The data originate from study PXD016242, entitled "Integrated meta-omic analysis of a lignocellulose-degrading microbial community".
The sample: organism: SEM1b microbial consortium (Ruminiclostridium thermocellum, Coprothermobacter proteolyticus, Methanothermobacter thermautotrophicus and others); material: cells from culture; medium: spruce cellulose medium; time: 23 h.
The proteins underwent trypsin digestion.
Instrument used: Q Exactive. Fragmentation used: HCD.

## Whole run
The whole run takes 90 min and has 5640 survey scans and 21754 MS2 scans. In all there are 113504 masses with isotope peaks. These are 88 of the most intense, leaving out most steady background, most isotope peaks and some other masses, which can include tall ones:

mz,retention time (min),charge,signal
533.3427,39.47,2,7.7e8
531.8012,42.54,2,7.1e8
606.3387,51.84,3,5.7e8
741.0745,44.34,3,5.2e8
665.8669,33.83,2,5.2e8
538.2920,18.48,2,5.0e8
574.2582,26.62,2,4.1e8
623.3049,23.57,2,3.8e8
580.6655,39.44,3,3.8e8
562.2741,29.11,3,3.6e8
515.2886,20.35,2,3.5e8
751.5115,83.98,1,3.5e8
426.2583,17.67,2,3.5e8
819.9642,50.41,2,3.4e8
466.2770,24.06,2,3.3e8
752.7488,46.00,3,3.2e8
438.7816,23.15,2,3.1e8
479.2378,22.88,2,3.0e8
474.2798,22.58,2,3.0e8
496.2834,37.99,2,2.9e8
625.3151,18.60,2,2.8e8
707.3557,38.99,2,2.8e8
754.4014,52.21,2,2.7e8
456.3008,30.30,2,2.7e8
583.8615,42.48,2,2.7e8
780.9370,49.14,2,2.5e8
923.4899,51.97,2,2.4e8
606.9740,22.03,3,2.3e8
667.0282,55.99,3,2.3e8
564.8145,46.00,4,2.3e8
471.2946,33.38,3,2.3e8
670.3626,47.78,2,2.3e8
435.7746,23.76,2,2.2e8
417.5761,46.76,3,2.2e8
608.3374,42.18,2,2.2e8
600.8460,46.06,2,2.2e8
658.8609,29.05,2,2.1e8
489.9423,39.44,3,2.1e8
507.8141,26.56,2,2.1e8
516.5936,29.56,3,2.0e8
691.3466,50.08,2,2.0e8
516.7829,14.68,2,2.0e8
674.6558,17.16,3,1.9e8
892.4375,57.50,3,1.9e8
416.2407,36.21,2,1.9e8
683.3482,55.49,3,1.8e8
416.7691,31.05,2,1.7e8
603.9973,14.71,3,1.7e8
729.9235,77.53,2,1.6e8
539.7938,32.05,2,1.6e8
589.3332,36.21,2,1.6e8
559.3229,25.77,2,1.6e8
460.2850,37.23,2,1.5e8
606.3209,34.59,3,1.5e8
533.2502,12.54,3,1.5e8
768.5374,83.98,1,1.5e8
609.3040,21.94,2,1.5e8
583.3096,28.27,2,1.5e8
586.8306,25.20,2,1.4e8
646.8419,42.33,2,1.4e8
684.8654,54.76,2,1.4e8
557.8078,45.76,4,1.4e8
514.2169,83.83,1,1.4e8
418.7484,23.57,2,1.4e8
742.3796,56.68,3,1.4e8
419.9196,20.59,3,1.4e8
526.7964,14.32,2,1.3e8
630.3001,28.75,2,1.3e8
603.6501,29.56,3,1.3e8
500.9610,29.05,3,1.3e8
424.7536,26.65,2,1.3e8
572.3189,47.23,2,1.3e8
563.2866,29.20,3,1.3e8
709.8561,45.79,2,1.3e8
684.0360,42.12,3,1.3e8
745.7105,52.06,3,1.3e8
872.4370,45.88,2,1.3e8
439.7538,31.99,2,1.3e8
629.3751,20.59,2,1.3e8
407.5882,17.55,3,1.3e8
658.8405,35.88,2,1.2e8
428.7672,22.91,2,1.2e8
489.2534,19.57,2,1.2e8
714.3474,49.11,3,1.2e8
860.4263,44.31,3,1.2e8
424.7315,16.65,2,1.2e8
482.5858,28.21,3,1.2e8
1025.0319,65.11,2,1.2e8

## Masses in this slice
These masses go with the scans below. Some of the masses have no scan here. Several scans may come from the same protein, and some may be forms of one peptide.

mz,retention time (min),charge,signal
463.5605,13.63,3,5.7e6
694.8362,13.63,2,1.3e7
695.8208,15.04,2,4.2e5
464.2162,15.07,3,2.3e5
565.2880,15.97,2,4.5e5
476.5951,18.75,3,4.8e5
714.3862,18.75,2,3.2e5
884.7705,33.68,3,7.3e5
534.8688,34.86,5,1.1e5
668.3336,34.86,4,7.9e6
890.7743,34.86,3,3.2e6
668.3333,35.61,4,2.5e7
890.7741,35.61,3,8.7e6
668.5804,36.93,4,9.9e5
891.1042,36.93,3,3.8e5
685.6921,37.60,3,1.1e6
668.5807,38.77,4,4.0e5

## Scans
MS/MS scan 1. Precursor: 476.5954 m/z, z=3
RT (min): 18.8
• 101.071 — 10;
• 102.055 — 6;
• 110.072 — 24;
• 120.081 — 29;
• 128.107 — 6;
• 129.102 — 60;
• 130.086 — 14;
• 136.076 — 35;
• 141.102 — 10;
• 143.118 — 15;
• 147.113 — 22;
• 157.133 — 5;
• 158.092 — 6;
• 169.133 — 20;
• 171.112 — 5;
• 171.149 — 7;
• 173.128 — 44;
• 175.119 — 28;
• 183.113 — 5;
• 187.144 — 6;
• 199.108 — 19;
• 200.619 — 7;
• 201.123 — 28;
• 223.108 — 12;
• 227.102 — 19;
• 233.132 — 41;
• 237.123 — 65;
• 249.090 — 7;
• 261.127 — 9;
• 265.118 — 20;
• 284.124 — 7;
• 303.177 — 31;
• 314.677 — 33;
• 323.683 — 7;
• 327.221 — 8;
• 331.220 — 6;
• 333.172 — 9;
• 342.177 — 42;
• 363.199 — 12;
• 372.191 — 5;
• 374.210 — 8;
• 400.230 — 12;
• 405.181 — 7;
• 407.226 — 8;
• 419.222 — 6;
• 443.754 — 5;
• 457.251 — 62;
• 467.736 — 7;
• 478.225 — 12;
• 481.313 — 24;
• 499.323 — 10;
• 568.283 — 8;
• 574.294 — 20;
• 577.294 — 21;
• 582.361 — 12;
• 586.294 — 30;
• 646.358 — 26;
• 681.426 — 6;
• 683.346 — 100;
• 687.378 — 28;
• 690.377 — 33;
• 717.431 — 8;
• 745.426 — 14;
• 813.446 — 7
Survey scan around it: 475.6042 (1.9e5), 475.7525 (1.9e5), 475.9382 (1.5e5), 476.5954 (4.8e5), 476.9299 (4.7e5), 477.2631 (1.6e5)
Peptide call: KIGVTM(+15.99)VPEGPAGR
Estimated confidence: 99%
Protein: Extracellular solute-binding protein family 1 (Cthe_1020, A3DE73, Acetivibrio thermocellus)
Annotation:
- y1, 175.119
- y3, 303.177
- y4, 400.230
- y4 2+, 200.619
- y5, 457.251
- y6, 586.294
- y7, 683.346
- y7 2+, 342.177
- b5, 499.323
- b6, 646.358
- b6 2+, 323.683
- b7, 745.426
- y1-NH3, 158.092
- y6-H2O, 568.283
- y7-H2O 2+, 333.172
- b3-H2O 2+, 141.102
- b5-H2O, 481.313
- b6-CH4SO, 582.361
- b6-H2O 2+, 314.677
- b7-CH4SO, 681.426
- a7, 717.431
- int. PEG, 284.124
- int. GVTM(+15.99), 405.181
- Imm-E, 102.055

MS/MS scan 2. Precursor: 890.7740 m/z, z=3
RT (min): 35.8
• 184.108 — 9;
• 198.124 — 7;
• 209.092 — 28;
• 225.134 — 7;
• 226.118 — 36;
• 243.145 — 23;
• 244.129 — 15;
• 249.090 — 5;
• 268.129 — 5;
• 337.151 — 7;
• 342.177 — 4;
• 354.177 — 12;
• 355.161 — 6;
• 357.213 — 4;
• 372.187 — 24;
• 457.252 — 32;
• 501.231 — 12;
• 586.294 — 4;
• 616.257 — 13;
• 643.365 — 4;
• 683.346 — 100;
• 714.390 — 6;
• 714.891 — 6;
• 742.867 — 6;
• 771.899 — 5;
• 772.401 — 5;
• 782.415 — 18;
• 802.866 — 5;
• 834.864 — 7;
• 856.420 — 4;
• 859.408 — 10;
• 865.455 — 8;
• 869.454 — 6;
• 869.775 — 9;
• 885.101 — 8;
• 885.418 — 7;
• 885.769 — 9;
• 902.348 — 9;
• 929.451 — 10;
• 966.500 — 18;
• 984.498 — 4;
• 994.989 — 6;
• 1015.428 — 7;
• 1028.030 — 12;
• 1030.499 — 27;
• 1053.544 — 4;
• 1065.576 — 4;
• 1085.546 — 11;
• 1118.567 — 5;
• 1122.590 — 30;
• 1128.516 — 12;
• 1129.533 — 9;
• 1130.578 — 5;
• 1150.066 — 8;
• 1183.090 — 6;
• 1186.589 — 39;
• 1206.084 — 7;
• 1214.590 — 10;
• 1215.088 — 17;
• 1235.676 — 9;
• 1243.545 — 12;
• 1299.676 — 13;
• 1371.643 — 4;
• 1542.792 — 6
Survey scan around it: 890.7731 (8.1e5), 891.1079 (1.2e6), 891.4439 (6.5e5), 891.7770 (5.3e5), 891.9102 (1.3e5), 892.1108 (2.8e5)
Compared with scan 1, this peptide measures about 1242.54 Da heavier. Shared peaks include that scan's y5, y6, y7 and y7 2+.
Peptide call: NKEEN(+0.98)GNDLIDKIGVTM(+15.99)VPEGPAGR
Estimated confidence: 99%
Protein: Extracellular solute-binding protein family 1 (Cthe_1020, A3DE73, Acetivibrio thermocellus)
Annotation:
- y5, 457.252
- y6, 586.294
- y7, 683.346
- y7 2+, 342.177
- y8, 782.415
- y9, 929.451
- y10, 1030.499
- y12, 1186.589
- y13, 1299.676
- y14 2+, 714.390
- y15, 1542.792
- y15 2+, 771.899
- y20 2+, 1028.030
- y21 2+, 1085.546
- y22 2+, 1150.066
- y23 2+, 1214.590
- b2, 243.145
- b3, 372.187
- b4, 501.231
- b5, 616.257
- b8, 902.348
- b9, 1015.428
- b10, 1128.516
- b11, 1243.545
- b12, 1371.643
- b13 2+, 742.867
- y9-CH4SO, 865.455
- y10-CH4SO, 966.500
- y12-CH4SO, 1122.590
- y13-CH4SO, 1235.676
- y21-CH4SO 2+, 1053.544
- b2-H2O, 225.134
- b2-NH3, 226.118
- b3-H2O, 354.177
- b3-NH3, 355.161
- precursor-NH3 3+, 885.101
- int. DK, 244.129
- int. TM(+15.99), 249.090
- int. IDK, 357.213
- y14 2+ 13C, 714.891
- y15 2+ 13C, 772.401
- y23 2+ 13C, 1215.088

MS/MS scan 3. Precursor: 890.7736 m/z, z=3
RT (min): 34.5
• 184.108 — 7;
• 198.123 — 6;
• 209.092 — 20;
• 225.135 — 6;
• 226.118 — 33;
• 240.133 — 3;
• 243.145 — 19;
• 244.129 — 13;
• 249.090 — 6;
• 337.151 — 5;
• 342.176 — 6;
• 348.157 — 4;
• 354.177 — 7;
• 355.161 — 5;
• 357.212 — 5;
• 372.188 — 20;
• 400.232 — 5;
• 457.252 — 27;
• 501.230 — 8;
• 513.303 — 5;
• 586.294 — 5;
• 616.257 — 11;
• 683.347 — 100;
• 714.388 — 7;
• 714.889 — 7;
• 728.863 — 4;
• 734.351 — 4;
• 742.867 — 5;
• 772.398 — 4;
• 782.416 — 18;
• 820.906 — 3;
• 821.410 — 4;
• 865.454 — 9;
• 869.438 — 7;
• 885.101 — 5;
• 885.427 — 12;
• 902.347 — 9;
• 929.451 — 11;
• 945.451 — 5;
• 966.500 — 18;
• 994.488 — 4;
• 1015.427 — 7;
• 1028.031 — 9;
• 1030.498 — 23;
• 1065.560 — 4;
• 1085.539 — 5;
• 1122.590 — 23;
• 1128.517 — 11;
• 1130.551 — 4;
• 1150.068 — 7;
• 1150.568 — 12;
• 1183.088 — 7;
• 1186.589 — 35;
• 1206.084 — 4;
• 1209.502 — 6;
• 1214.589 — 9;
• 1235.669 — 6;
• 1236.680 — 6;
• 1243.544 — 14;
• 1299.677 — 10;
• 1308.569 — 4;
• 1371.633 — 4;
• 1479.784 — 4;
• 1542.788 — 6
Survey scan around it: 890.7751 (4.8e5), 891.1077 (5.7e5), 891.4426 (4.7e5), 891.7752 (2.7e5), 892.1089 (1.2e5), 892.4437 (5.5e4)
The same precursor as scan 2. Shared peaks include that scan's y12, y13, y14 2+, y15, y20 2+, y21 2+, y22 2+ and y23 2+.
Peptide call: NKEEN(+0.98)GNDLIDKIGVTM(+15.99)VPEGPAGR
Estimated confidence: 99%
Protein: Extracellular solute-binding protein family 1 (Cthe_1020, A3DE73, Acetivibrio thermocellus)
Annotation:
- y4, 400.232
- y5, 457.252
- y6, 586.294
- y7, 683.347
- y7 2+, 342.176
- y8, 782.416
- y9, 929.451
- y10, 1030.498
- y12, 1186.589
- y13, 1299.677
- y14 2+, 714.388
- y15, 1542.788
- y20 2+, 1028.031
- y21 2+, 1085.539
- y22 2+, 1150.068
- y23 2+, 1214.589
- b2, 243.145
- b3, 372.188
- b4, 501.230
- b5, 616.257
- b8, 902.347
- b9, 1015.427
- b10, 1128.517
- b11, 1243.544
- b12, 1371.633
- b13 2+, 742.867
- b15 2+, 820.906
- b18 2+, 994.488
- y9-CH4SO, 865.454
- y10-CH4SO, 966.500
- y12-CH4SO, 1122.590
- y13-CH4SO, 1235.669
- y23-NH3 2+, 1206.084
- b2-H2O, 225.135
- b2-NH3, 226.118
- b3-H2O, 354.177
- b3-NH3, 355.161
- b13-NH3 2+, 734.351
- precursor-CH4SO 3+, 869.438
- precursor-NH3 3+, 885.101
- int. DK, 244.129
- int. TM(+15.99), 249.090
- int. VTM(+15.99), 348.157
- int. IDK, 357.212
- y14 2+ 13C, 714.889
- b15 2+ 13C, 821.410
- precursor-NH3 3+ 13C, 885.427
- y22 2+ 13C, 1150.568
- y13-CH4SO 13C, 1236.680

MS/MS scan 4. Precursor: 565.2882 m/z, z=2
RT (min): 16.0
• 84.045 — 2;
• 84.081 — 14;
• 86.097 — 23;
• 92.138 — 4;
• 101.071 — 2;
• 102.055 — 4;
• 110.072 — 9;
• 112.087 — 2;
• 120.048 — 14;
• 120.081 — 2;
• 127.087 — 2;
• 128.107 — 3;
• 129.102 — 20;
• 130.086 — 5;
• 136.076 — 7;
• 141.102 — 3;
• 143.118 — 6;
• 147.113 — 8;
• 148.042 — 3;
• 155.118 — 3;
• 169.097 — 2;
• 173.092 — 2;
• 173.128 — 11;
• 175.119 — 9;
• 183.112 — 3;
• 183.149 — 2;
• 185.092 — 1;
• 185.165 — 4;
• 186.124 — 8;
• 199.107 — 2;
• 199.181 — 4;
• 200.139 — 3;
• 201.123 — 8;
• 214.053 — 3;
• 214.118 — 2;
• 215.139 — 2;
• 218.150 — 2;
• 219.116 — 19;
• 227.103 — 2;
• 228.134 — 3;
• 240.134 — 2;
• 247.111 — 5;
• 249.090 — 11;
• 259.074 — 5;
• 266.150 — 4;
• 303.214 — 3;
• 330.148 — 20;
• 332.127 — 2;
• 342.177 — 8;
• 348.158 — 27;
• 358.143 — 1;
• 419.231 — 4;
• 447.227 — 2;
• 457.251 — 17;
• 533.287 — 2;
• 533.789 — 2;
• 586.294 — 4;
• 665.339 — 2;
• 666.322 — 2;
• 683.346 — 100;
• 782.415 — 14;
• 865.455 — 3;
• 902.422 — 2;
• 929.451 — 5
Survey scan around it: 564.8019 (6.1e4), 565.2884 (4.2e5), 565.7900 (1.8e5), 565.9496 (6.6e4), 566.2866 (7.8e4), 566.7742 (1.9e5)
Relative to scan 1, this peptide measures about 298.20 Da lighter. Shared peaks include scan 1's y1, y5, y6, y7 and y7 2+. Shifted by that mass: scan 1's b5 to 201.123 (b2 here), b6 to 348.158 (b3 here), b7 to 447.227 (b4 here).
Peptide call: VTM(+15.99)VPEGPAGR
Estimated confidence: 99%
Protein: Extracellular solute-binding protein family 1 (Cthe_1020, A3DE73, Acetivibrio thermocellus)
Annotation:
- y1, 175.119
- y5, 457.251
- y6, 586.294
- y7, 683.346
- y7 2+, 342.177
- y8, 782.415
- y9, 929.451
- b2, 201.123
- b3, 348.158
- b4, 447.227
- y7-H2O, 665.339
- y7-NH3, 666.322
- y9-CH4SO, 865.455
- b2-H2O, 183.112
- b3-H2O, 330.148
- a2, 173.128
- a4, 419.231
- precursor-CH4SO 2+, 533.287
- int. PA-CO, 141.102
- int. PA, 169.097
- int. PE-CO, 199.107
- int. M(+15.99)V-CO, 219.116
- int. PE, 227.103
- int. M(+15.99)V, 247.111
- int. TM(+15.99), 249.090
- Imm-E-H2O, 84.045
- Imm-E, 102.055
- Imm-R-NH3, 112.087
- precursor-CH4SO 2+ 13C, 533.789

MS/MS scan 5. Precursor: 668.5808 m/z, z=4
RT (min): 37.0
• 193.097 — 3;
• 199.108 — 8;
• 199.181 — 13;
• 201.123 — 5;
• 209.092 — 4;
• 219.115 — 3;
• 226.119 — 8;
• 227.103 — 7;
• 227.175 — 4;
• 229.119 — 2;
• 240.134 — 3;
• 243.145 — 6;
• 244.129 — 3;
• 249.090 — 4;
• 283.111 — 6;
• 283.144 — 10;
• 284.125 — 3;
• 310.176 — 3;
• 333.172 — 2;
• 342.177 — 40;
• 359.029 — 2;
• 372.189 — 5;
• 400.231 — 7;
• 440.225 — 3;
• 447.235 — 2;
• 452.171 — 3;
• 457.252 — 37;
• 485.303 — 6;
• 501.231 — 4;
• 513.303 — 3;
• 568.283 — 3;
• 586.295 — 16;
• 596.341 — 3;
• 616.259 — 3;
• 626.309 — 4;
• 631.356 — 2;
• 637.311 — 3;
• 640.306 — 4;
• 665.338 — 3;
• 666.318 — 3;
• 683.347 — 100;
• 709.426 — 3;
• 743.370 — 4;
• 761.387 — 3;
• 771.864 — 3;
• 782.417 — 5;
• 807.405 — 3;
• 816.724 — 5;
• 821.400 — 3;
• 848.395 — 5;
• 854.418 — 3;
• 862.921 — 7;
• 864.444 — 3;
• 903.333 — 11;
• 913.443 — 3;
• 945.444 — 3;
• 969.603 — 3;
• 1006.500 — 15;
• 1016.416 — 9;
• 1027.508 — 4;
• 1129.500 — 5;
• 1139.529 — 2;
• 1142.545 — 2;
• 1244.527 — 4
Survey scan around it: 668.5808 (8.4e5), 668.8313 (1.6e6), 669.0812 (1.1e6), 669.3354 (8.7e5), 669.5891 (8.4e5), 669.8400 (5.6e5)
Relative to scan 2, the neutral mass is about 0.99 Da heavier. The peaks in common include scan 2's b3, b4, b5, y5, y6, y7, y7 2+ and y8. Shifted by that mass: scan 2's b8 to 903.333, b9 to 1016.416, b10 to 1129.500, b11 to 1244.527.
Peptide call: NKEEN(+0.98)GN(+0.98)DLIDKIGVTM(+15.99)VPEGPAGR
Estimated confidence: 98%
Protein: Extracellular solute-binding protein family 1 (Cthe_1020, A3DE73, Acetivibrio thermocellus)
Annotation:
- y4, 400.231
- y5, 457.252
- y6, 586.295
- y7, 683.347
- y7 2+, 342.177
- y8, 782.417
- b2, 243.145
- b3, 372.189
- b4, 501.231
- b5, 616.259
- b8, 903.333
- b8 2+, 452.171
- b9, 1016.416
- b10, 1129.500
- b11, 1244.527
- b14 2+, 771.864
- b15 2+, 821.400
- b17 2+, 945.444
- y5-NH3, 440.225
- y6-H2O, 568.283
- y7-H2O, 665.338
- y7-NH3, 666.318
- y7-H2O 2+, 333.172
- b2-NH3, 226.119
- b16-H2O 2+, 862.921
- int. PE-CO, 199.108
- int. LI-CO, 199.181
- int. VT, 201.123
- int. PE-H2O, 209.092
- int. PE, 227.103
- int. LI, 227.175
- int. DL, 229.119
- int. DK, 244.129
- int. TM(+15.99), 249.090
- int. PEG, 284.125

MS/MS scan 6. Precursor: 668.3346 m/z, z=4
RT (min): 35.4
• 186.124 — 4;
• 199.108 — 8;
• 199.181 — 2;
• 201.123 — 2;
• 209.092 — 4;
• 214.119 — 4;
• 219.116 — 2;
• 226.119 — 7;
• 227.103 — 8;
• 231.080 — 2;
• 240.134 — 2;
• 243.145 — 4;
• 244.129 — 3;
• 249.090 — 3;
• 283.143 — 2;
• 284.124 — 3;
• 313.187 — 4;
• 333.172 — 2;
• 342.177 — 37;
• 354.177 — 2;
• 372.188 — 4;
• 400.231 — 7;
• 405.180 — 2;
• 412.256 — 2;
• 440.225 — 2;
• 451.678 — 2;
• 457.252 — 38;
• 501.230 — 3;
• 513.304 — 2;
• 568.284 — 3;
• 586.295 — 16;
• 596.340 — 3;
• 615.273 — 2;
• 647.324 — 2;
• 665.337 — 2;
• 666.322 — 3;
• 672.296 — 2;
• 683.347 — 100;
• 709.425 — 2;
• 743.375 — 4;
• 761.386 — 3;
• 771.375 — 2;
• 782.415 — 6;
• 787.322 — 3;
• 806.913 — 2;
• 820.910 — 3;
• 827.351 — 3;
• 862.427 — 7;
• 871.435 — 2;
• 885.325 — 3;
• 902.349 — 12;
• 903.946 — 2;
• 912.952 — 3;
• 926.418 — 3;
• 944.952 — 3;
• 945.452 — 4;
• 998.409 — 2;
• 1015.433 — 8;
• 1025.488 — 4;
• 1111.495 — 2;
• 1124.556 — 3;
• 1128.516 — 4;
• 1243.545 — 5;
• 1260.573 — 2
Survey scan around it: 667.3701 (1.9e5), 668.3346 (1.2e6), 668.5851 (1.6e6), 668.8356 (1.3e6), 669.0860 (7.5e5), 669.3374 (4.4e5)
Same neutral mass as scan 2, at another charge and at about the same time. A modification may sit on another residue here, which would move the fragments between the two sites. The peaks in common include that scan's b9, b10, b11, y5, y6, y7, y7 2+ and y8.
Peptide call: NKEENGN(+0.98)DLIDKIGVTM(+15.99)VPEGPAGR
Estimated confidence: 90%
Other candidates: NKEEN(+0.98)GNDLIDKIGVTM(+15.99)VPEGPAGR, 5%
The fragments leave the site open.
Protein: Extracellular solute-binding protein family 1 (Cthe_1020, A3DE73, Acetivibrio thermocellus)
Annotation, taking the likeliest candidate:
- y4, 400.231
- y5, 457.252
- y6, 586.295
- y7, 683.347
- y7 2+, 342.177
- y8, 782.415
- b2, 243.145
- b3, 372.188
- b4, 501.230
- b5, 615.273
- b6, 672.296
- b7, 787.322
- b8, 902.349
- b8 2+, 451.678
- b9, 1015.433
- b10, 1128.516
- b11, 1243.545
- b14 2+, 771.375
- b15 2+, 820.910
- b16 2+, 871.435
- b17 2+, 944.952
- y5-NH3, 440.225
- y6-H2O, 568.284
- y7-H2O, 665.337
- y7-NH3, 666.322
- y7-H2O 2+, 333.172
- b2-NH3, 226.119
- b3-H2O, 354.177
- b8-NH3, 885.325
- b9-NH3, 998.409
- b10-NH3, 1111.495
- b16-H2O 2+, 862.427
- int. PE-CO, 199.108
- int. VT, 201.123
- int. PE-H2O, 209.092
- int. PE, 227.103
- int. TM(+15.99)-H2O, 231.080
- int. DK, 244.129
- int. TM(+15.99), 249.090
- int. PEG, 284.124
- int. GVTM(+15.99), 405.180
- b17 2+ 13C, 945.452

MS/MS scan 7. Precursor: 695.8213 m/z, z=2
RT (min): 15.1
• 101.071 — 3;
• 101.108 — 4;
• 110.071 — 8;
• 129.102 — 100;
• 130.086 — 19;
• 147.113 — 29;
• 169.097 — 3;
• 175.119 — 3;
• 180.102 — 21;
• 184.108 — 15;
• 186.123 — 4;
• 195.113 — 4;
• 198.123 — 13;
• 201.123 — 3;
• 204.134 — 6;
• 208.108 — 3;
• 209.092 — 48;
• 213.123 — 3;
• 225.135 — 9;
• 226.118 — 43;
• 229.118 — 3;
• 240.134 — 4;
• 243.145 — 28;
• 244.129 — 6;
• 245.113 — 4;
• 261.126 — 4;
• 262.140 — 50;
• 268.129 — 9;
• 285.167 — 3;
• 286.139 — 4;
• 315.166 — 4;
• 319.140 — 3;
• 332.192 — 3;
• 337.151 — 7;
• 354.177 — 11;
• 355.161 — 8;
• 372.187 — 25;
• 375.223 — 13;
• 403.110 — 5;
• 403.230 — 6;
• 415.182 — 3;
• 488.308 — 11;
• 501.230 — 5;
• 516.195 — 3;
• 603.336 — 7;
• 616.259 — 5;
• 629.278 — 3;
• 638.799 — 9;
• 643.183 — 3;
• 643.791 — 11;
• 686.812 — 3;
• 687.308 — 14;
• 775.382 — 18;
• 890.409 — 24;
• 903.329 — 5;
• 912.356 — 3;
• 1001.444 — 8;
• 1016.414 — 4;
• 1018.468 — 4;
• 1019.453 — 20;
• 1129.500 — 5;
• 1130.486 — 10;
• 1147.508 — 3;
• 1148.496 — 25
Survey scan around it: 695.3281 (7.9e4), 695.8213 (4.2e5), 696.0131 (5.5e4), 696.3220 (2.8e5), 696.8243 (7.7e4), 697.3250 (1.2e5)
Compared with scan 3, this peptide measures about 1279.67 Da lighter. The peaks in common include scan 3's b2, b3, b4 and b5.
Peptide call: NKEEN(+0.98)GN(+0.98)DLIDK
Estimated confidence: 99%
Protein: Extracellular solute-binding protein family 1 (Cthe_1020, A3DE73, Acetivibrio thermocellus)
Annotation:
- y1, 147.113
- y2, 262.140
- y3, 375.223
- y4, 488.308
- y5, 603.336
- y7, 775.382
- y8, 890.409
- y9, 1019.453
- y10, 1148.496
- y11 2+, 638.799
- b2, 243.145
- b3, 372.187
- b4, 501.230
- b5, 616.259
- b8, 903.329
- b9, 1016.414
- b10, 1129.500
- y1-H2O, 129.102
- y1-NH3, 130.086
- y2-H2O, 244.129
- y2-NH3, 245.113
- y9-H2O, 1001.444
- y10-H2O, 1130.486
- b2-H2O, 225.135
- b2-NH3, 226.118
- b3-H2O, 354.177
- b3-NH3, 355.161
- precursor-H2O 2+, 686.812
- precursor-NH3 2+, 687.308
- int. DL-CO, 201.123
- int. DL, 229.118
- int. N(+0.98)GN(+0.98)D, 403.110
- Imm-K, 101.108

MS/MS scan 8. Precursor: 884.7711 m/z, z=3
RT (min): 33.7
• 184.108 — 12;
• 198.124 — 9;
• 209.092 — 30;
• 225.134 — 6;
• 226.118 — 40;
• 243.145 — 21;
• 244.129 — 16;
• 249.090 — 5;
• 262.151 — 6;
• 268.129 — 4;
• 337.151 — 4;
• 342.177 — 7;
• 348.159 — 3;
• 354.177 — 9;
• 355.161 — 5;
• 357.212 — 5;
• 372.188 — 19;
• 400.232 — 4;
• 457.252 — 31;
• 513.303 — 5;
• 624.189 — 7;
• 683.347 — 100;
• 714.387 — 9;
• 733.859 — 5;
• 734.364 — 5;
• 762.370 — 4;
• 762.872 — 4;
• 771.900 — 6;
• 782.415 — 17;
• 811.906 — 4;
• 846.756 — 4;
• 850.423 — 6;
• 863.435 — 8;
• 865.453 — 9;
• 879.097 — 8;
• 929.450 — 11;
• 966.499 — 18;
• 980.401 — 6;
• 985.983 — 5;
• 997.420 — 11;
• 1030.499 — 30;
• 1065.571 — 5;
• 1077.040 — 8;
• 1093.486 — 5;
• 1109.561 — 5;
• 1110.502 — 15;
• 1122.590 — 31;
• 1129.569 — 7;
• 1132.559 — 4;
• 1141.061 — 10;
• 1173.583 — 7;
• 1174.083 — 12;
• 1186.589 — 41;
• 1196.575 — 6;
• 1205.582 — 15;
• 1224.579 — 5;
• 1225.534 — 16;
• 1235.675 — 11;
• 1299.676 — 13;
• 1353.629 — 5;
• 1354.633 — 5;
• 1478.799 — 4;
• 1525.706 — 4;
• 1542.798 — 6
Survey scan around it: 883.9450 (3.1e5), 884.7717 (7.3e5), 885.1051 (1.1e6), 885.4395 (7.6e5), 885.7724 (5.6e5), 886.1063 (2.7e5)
Peptide call: NKEENGN(-17.03)DLIDKIGVTM(+15.99)VPEGPAGR
Estimated confidence: 35%
Other candidates: NKEEN(-17.03)GNDLIDKIGVTM(+15.99)VPEGPAGR, 35%
The fragments leave the site open.
Protein: Extracellular solute-binding protein family 1 (Cthe_1020, A3DE73, Acetivibrio thermocellus), if the peptide is right
Annotation, taking the likeliest candidate:
- y4, 400.232
- y5, 457.252
- y7, 683.347
- y7 2+, 342.177
- y8, 782.415
- y9, 929.450
- y10, 1030.499
- y11, 1129.569
- y12, 1186.589
- y13, 1299.676
- y14 2+, 714.387
- y15, 1542.798
- y15 2+, 771.900
- y22 2+, 1141.061
- y23 2+, 1205.582
- y24 3+, 846.756
- b2, 243.145
- b3, 372.188
- b9, 997.420
- b10, 1110.502
- b11, 1225.534
- b12, 1353.629
- b13 2+, 733.859
- b14 2+, 762.370
- b15 2+, 811.906
- y9-CH4SO, 865.453
- y10-CH4SO, 966.499
- y11-CH4SO, 1065.571
- y12-CH4SO, 1122.590
- y13-CH4SO, 1235.675
- y15-CH4SO, 1478.799
- y23-CH4SO 2+, 1173.583
- y23-H2O 2+, 1196.575
- b2-H2O, 225.134
- b2-NH3, 226.118
- b3-H2O, 354.177
- b3-NH3, 355.161
- b9-NH3, 980.401
- b10-NH3, 1093.486
- precursor-CH4SO 3+, 863.435
- precursor-NH3 3+, 879.097
- int. DK, 244.129
- int. TM(+15.99), 249.090
- int. VTM(+15.99), 348.159
- int. IDK, 357.212
- b13 2+ 13C, 734.364
- b14 2+ 13C, 762.872
- y23-CH4SO 2+ 13C, 1174.083
- b12 13C, 1354.633

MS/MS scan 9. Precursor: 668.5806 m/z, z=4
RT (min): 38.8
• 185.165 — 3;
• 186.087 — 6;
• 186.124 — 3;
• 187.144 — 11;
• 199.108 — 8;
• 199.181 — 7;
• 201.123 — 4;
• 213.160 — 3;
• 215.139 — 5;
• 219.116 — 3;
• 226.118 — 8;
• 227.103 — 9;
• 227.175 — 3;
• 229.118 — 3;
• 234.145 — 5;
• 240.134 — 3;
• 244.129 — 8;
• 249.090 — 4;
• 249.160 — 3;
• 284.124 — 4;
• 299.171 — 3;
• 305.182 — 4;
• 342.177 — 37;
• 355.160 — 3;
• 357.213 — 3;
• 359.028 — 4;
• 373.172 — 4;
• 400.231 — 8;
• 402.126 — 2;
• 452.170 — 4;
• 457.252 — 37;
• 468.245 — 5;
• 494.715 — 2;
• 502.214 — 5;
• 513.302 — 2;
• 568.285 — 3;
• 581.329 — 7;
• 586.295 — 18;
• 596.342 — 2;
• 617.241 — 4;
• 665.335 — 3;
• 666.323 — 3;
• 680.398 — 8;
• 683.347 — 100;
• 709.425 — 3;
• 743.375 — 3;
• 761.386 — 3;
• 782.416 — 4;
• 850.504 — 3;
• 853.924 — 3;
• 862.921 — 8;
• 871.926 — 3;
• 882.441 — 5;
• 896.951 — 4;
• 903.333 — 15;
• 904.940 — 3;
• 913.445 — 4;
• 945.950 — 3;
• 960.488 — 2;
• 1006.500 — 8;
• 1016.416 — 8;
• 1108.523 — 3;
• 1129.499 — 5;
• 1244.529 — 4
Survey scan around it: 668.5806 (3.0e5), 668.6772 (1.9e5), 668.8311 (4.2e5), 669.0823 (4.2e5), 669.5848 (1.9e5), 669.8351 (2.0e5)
Same precursor as scan 5, but 2 min later. A modification may sit on another residue here, which would move the fragments between the two sites. Shared peaks include that scan's b10, b11, y4, y5, y6, y7, y7 2+ and y8.
Peptide call: N(+0.98)KEEN(+0.98)GNDLIDKIGVTM(+15.99)VPEGPAGR
Estimated confidence: 98%
Protein: Extracellular solute-binding protein family 1 (Cthe_1020, A3DE73, Acetivibrio thermocellus)
Annotation:
- y4, 400.231
- y5, 457.252
- y6, 586.295
- y7, 683.347
- y7 2+, 342.177
- y8, 782.416
- b2, 244.129
- b3, 373.172
- b4, 502.214
- b5, 617.241
- b8, 903.333
- b8 2+, 452.170
- b9, 1016.416
- b10, 1129.499
- b11, 1244.529
- b16 2+, 871.926
- y6-H2O, 568.285
- y7-H2O, 665.335
- y7-NH3, 666.323
- b2-H2O, 226.118
- b2-NH3, 227.103
- b3-H2O, 355.160
- b16-H2O 2+, 862.921
- int. LI-CO, 199.181
- int. VT, 201.123
- int. LI, 227.175
- int. DL, 229.118
- int. TM(+15.99), 249.090
- int. PEG, 284.124
- int. IDK, 357.213
- int. N(+0.98)GND, 402.126

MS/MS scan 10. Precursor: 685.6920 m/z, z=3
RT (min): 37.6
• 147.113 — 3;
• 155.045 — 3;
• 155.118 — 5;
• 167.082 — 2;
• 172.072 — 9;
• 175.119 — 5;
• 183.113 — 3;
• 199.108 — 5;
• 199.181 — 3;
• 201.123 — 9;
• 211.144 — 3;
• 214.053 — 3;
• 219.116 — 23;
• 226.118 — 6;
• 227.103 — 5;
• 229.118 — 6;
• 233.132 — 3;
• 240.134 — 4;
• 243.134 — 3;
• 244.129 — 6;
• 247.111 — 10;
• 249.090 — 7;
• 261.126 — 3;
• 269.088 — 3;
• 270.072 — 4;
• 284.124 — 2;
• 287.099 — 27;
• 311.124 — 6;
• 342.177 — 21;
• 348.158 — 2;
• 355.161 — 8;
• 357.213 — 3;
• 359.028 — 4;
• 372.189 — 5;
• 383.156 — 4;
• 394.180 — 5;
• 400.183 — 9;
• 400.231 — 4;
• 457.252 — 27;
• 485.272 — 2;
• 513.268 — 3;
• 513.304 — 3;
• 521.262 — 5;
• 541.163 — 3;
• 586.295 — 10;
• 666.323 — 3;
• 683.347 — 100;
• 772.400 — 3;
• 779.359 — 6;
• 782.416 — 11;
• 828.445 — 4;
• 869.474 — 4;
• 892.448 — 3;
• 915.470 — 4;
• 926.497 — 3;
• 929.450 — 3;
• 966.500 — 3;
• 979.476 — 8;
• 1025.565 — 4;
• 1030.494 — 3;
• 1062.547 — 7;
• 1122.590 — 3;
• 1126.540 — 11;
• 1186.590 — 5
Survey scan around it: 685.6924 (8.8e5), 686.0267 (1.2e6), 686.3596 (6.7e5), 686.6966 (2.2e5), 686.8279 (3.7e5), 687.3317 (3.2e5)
Compared with scan 1, this peptide measures about 627.29 Da heavier. Shared peaks include that scan's y1, y4, y5, y6, y7 and y7 2+.
Peptide call: GNDLIDKIGVTM(+15.99)VPEGPAGR
Estimated confidence: 99%
Protein: Extracellular solute-binding protein family 1 (Cthe_1020, A3DE73, Acetivibrio thermocellus)
Annotation:
- y1, 175.119
- y4, 400.231
- y5, 457.252
- y6, 586.295
- y7, 683.347
- y7 2+, 342.177
- y8, 782.416
- y9, 929.450
- y10, 1030.494
- y12, 1186.590
- y16 2+, 828.445
- b2, 172.072
- b3, 287.099
- b4, 400.183
- b5, 513.268
- b8, 869.474
- b9, 926.497
- b10, 1025.565
- y7-NH3, 666.323
- y10-CH4SO, 966.500
- y12-CH4SO, 1122.590
- b2-NH3, 155.045
- b3-H2O, 269.088
- b3-NH3, 270.072
- b4-NH3, 383.156
- a4, 372.189
- a5, 485.272
- int. VT-H2O, 183.113
- int. PE-CO, 199.108
- int. VT, 201.123
- int. M(+15.99)V-CO, 219.116
- int. GPA, 226.118
- int. PE, 227.103
- int. DL, 229.118
- int. DK, 244.129
- int. M(+15.99)V, 247.111
- int. TM(+15.99), 249.090
- int. PEG, 284.124
- int. VTM(+15.99), 348.158
- int. EGPA, 355.161
- int. IDK, 357.213

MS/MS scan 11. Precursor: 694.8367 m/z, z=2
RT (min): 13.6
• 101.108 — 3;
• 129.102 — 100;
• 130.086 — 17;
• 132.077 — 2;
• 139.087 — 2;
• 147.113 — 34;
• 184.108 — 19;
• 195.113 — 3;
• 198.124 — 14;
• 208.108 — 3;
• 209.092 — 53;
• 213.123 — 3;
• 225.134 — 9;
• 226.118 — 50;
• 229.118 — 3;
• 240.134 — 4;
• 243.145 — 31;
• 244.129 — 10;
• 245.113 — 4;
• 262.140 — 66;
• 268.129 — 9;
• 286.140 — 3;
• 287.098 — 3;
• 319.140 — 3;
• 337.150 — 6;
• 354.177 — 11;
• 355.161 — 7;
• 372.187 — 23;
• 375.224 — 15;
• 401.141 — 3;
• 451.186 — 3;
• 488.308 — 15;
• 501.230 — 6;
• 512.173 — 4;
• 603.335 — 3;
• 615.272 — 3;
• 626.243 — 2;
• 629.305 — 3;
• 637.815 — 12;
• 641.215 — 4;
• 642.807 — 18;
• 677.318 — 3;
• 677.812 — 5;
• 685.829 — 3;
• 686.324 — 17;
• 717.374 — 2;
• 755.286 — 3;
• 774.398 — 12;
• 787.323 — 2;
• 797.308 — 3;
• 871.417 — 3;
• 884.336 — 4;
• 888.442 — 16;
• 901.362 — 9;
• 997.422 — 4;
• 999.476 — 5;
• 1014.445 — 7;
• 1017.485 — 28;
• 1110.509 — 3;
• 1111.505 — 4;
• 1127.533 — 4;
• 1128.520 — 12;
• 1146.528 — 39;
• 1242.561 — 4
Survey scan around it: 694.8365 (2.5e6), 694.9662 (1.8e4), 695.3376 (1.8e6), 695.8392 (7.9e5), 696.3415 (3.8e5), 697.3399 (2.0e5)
Compared with scan 7, this peptide measures about 1.97 Da lighter. Recurring here: scan 7's b2, b3, b4, y1, y2, y3, y4 and y5. Shifted by that mass: scan 7's b8 to 901.362, b9 to 1014.445, b10 to 1127.533, y8 to 888.442, y9 to 1017.485.
Peptide call: NKEENGNDLIDK
Estimated confidence: 99%
Protein: Extracellular solute-binding protein family 1 (Cthe_1020, A3DE73, Acetivibrio thermocellus)
Annotation:
- y1, 147.113
- y2, 262.140
- y3, 375.224
- y4, 488.308
- y5, 603.335
- y6, 717.374
- y7, 774.398
- y8, 888.442
- y9, 1017.485
- y10, 1146.528
- y11 2+, 637.815
- b2, 243.145
- b3, 372.187
- b4, 501.230
- b5, 615.272
- b8, 901.362
- b8 2+, 451.186
- b9, 1014.445
- b10, 1127.533
- b11, 1242.561
- y1-H2O, 129.102
- y1-NH3, 130.086
- y2-H2O, 244.129
- y2-NH3, 245.113
- y8-NH3, 871.417
- y9-H2O, 999.476
- y10-H2O, 1128.520
- y11-NH3 2+, 629.305
- b2-H2O, 225.134
- b2-NH3, 226.118
- b3-H2O, 354.177
- b3-NH3, 355.161
- b8-NH3, 884.336
- b9-NH3, 997.422
- b10-NH3, 1110.509
- precursor-H2O 2+, 685.829
- precursor-NH3 2+, 686.324
- int. DL, 229.118
- int. GND, 287.098
- int. NGND, 401.141
- Imm-K, 101.108
- b10-NH3 13C, 1111.505

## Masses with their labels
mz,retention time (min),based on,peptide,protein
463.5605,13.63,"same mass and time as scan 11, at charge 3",NKEENGNDLIDK,Extracellular solute-binding protein family 1 (A3DE73)
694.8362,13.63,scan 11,NKEENGNDLIDK,Extracellular solute-binding protein family 1 (A3DE73)
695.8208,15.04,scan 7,NKEEN(+0.98)GN(+0.98)DLIDK,Extracellular solute-binding protein family 1 (A3DE73)
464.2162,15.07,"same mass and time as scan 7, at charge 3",NKEEN(+0.98)GN(+0.98)DLIDK,Extracellular solute-binding protein family 1 (A3DE73)
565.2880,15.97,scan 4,VTM(+15.99)VPEGPAGR,Extracellular solute-binding protein family 1 (A3DE73)
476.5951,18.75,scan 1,KIGVTM(+15.99)VPEGPAGR,Extracellular solute-binding protein family 1 (A3DE73)
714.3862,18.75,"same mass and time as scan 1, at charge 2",KIGVTM(+15.99)VPEGPAGR,Extracellular solute-binding protein family 1 (A3DE73)
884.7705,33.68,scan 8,NKEENGN(-17.03)DLIDKIGVTM(+15.99)VPEGPAGR (only a guess),"Extracellular solute-binding protein family 1 (A3DE73), if the peptide is right"
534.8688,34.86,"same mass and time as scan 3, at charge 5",NKEEN(+0.98)GNDLIDKIGVTM(+15.99)VPEGPAGR,Extracellular solute-binding protein family 1 (A3DE73)
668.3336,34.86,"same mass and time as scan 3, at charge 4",NKEEN(+0.98)GNDLIDKIGVTM(+15.99)VPEGPAGR,Extracellular solute-binding protein family 1 (A3DE73)
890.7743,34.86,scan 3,NKEEN(+0.98)GNDLIDKIGVTM(+15.99)VPEGPAGR,Extracellular solute-binding protein family 1 (A3DE73)
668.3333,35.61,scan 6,NKEENGN(+0.98)DLIDKIGVTM(+15.99)VPEGPAGR (site uncertain),Extracellular solute-binding protein family 1 (A3DE73)
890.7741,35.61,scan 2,NKEEN(+0.98)GNDLIDKIGVTM(+15.99)VPEGPAGR,Extracellular solute-binding protein family 1 (A3DE73)
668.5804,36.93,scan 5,NKEEN(+0.98)GN(+0.98)DLIDKIGVTM(+15.99)VPEGPAGR,Extracellular solute-binding protein family 1 (A3DE73)
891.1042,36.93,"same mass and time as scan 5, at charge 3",NKEEN(+0.98)GN(+0.98)DLIDKIGVTM(+15.99)VPEGPAGR,Extracellular solute-binding protein family 1 (A3DE73)
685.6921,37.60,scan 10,GNDLIDKIGVTM(+15.99)VPEGPAGR,Extracellular solute-binding protein family 1 (A3DE73)
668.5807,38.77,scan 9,N(+0.98)KEEN(+0.98)GNDLIDKIGVTM(+15.99)VPEGPAGR,Extracellular solute-binding protein family 1 (A3DE73)

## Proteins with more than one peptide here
- Scans 1, 2, 3, 4, 5, 6, 7, 9, 10 and 11: 5 peptides of Extracellular solute-binding protein family 1 (Cthe_1020, A3DE73, Acetivibrio thermocellus). These scans cover residues 304-328 of its 459 residues. Scan 8 may belong here too.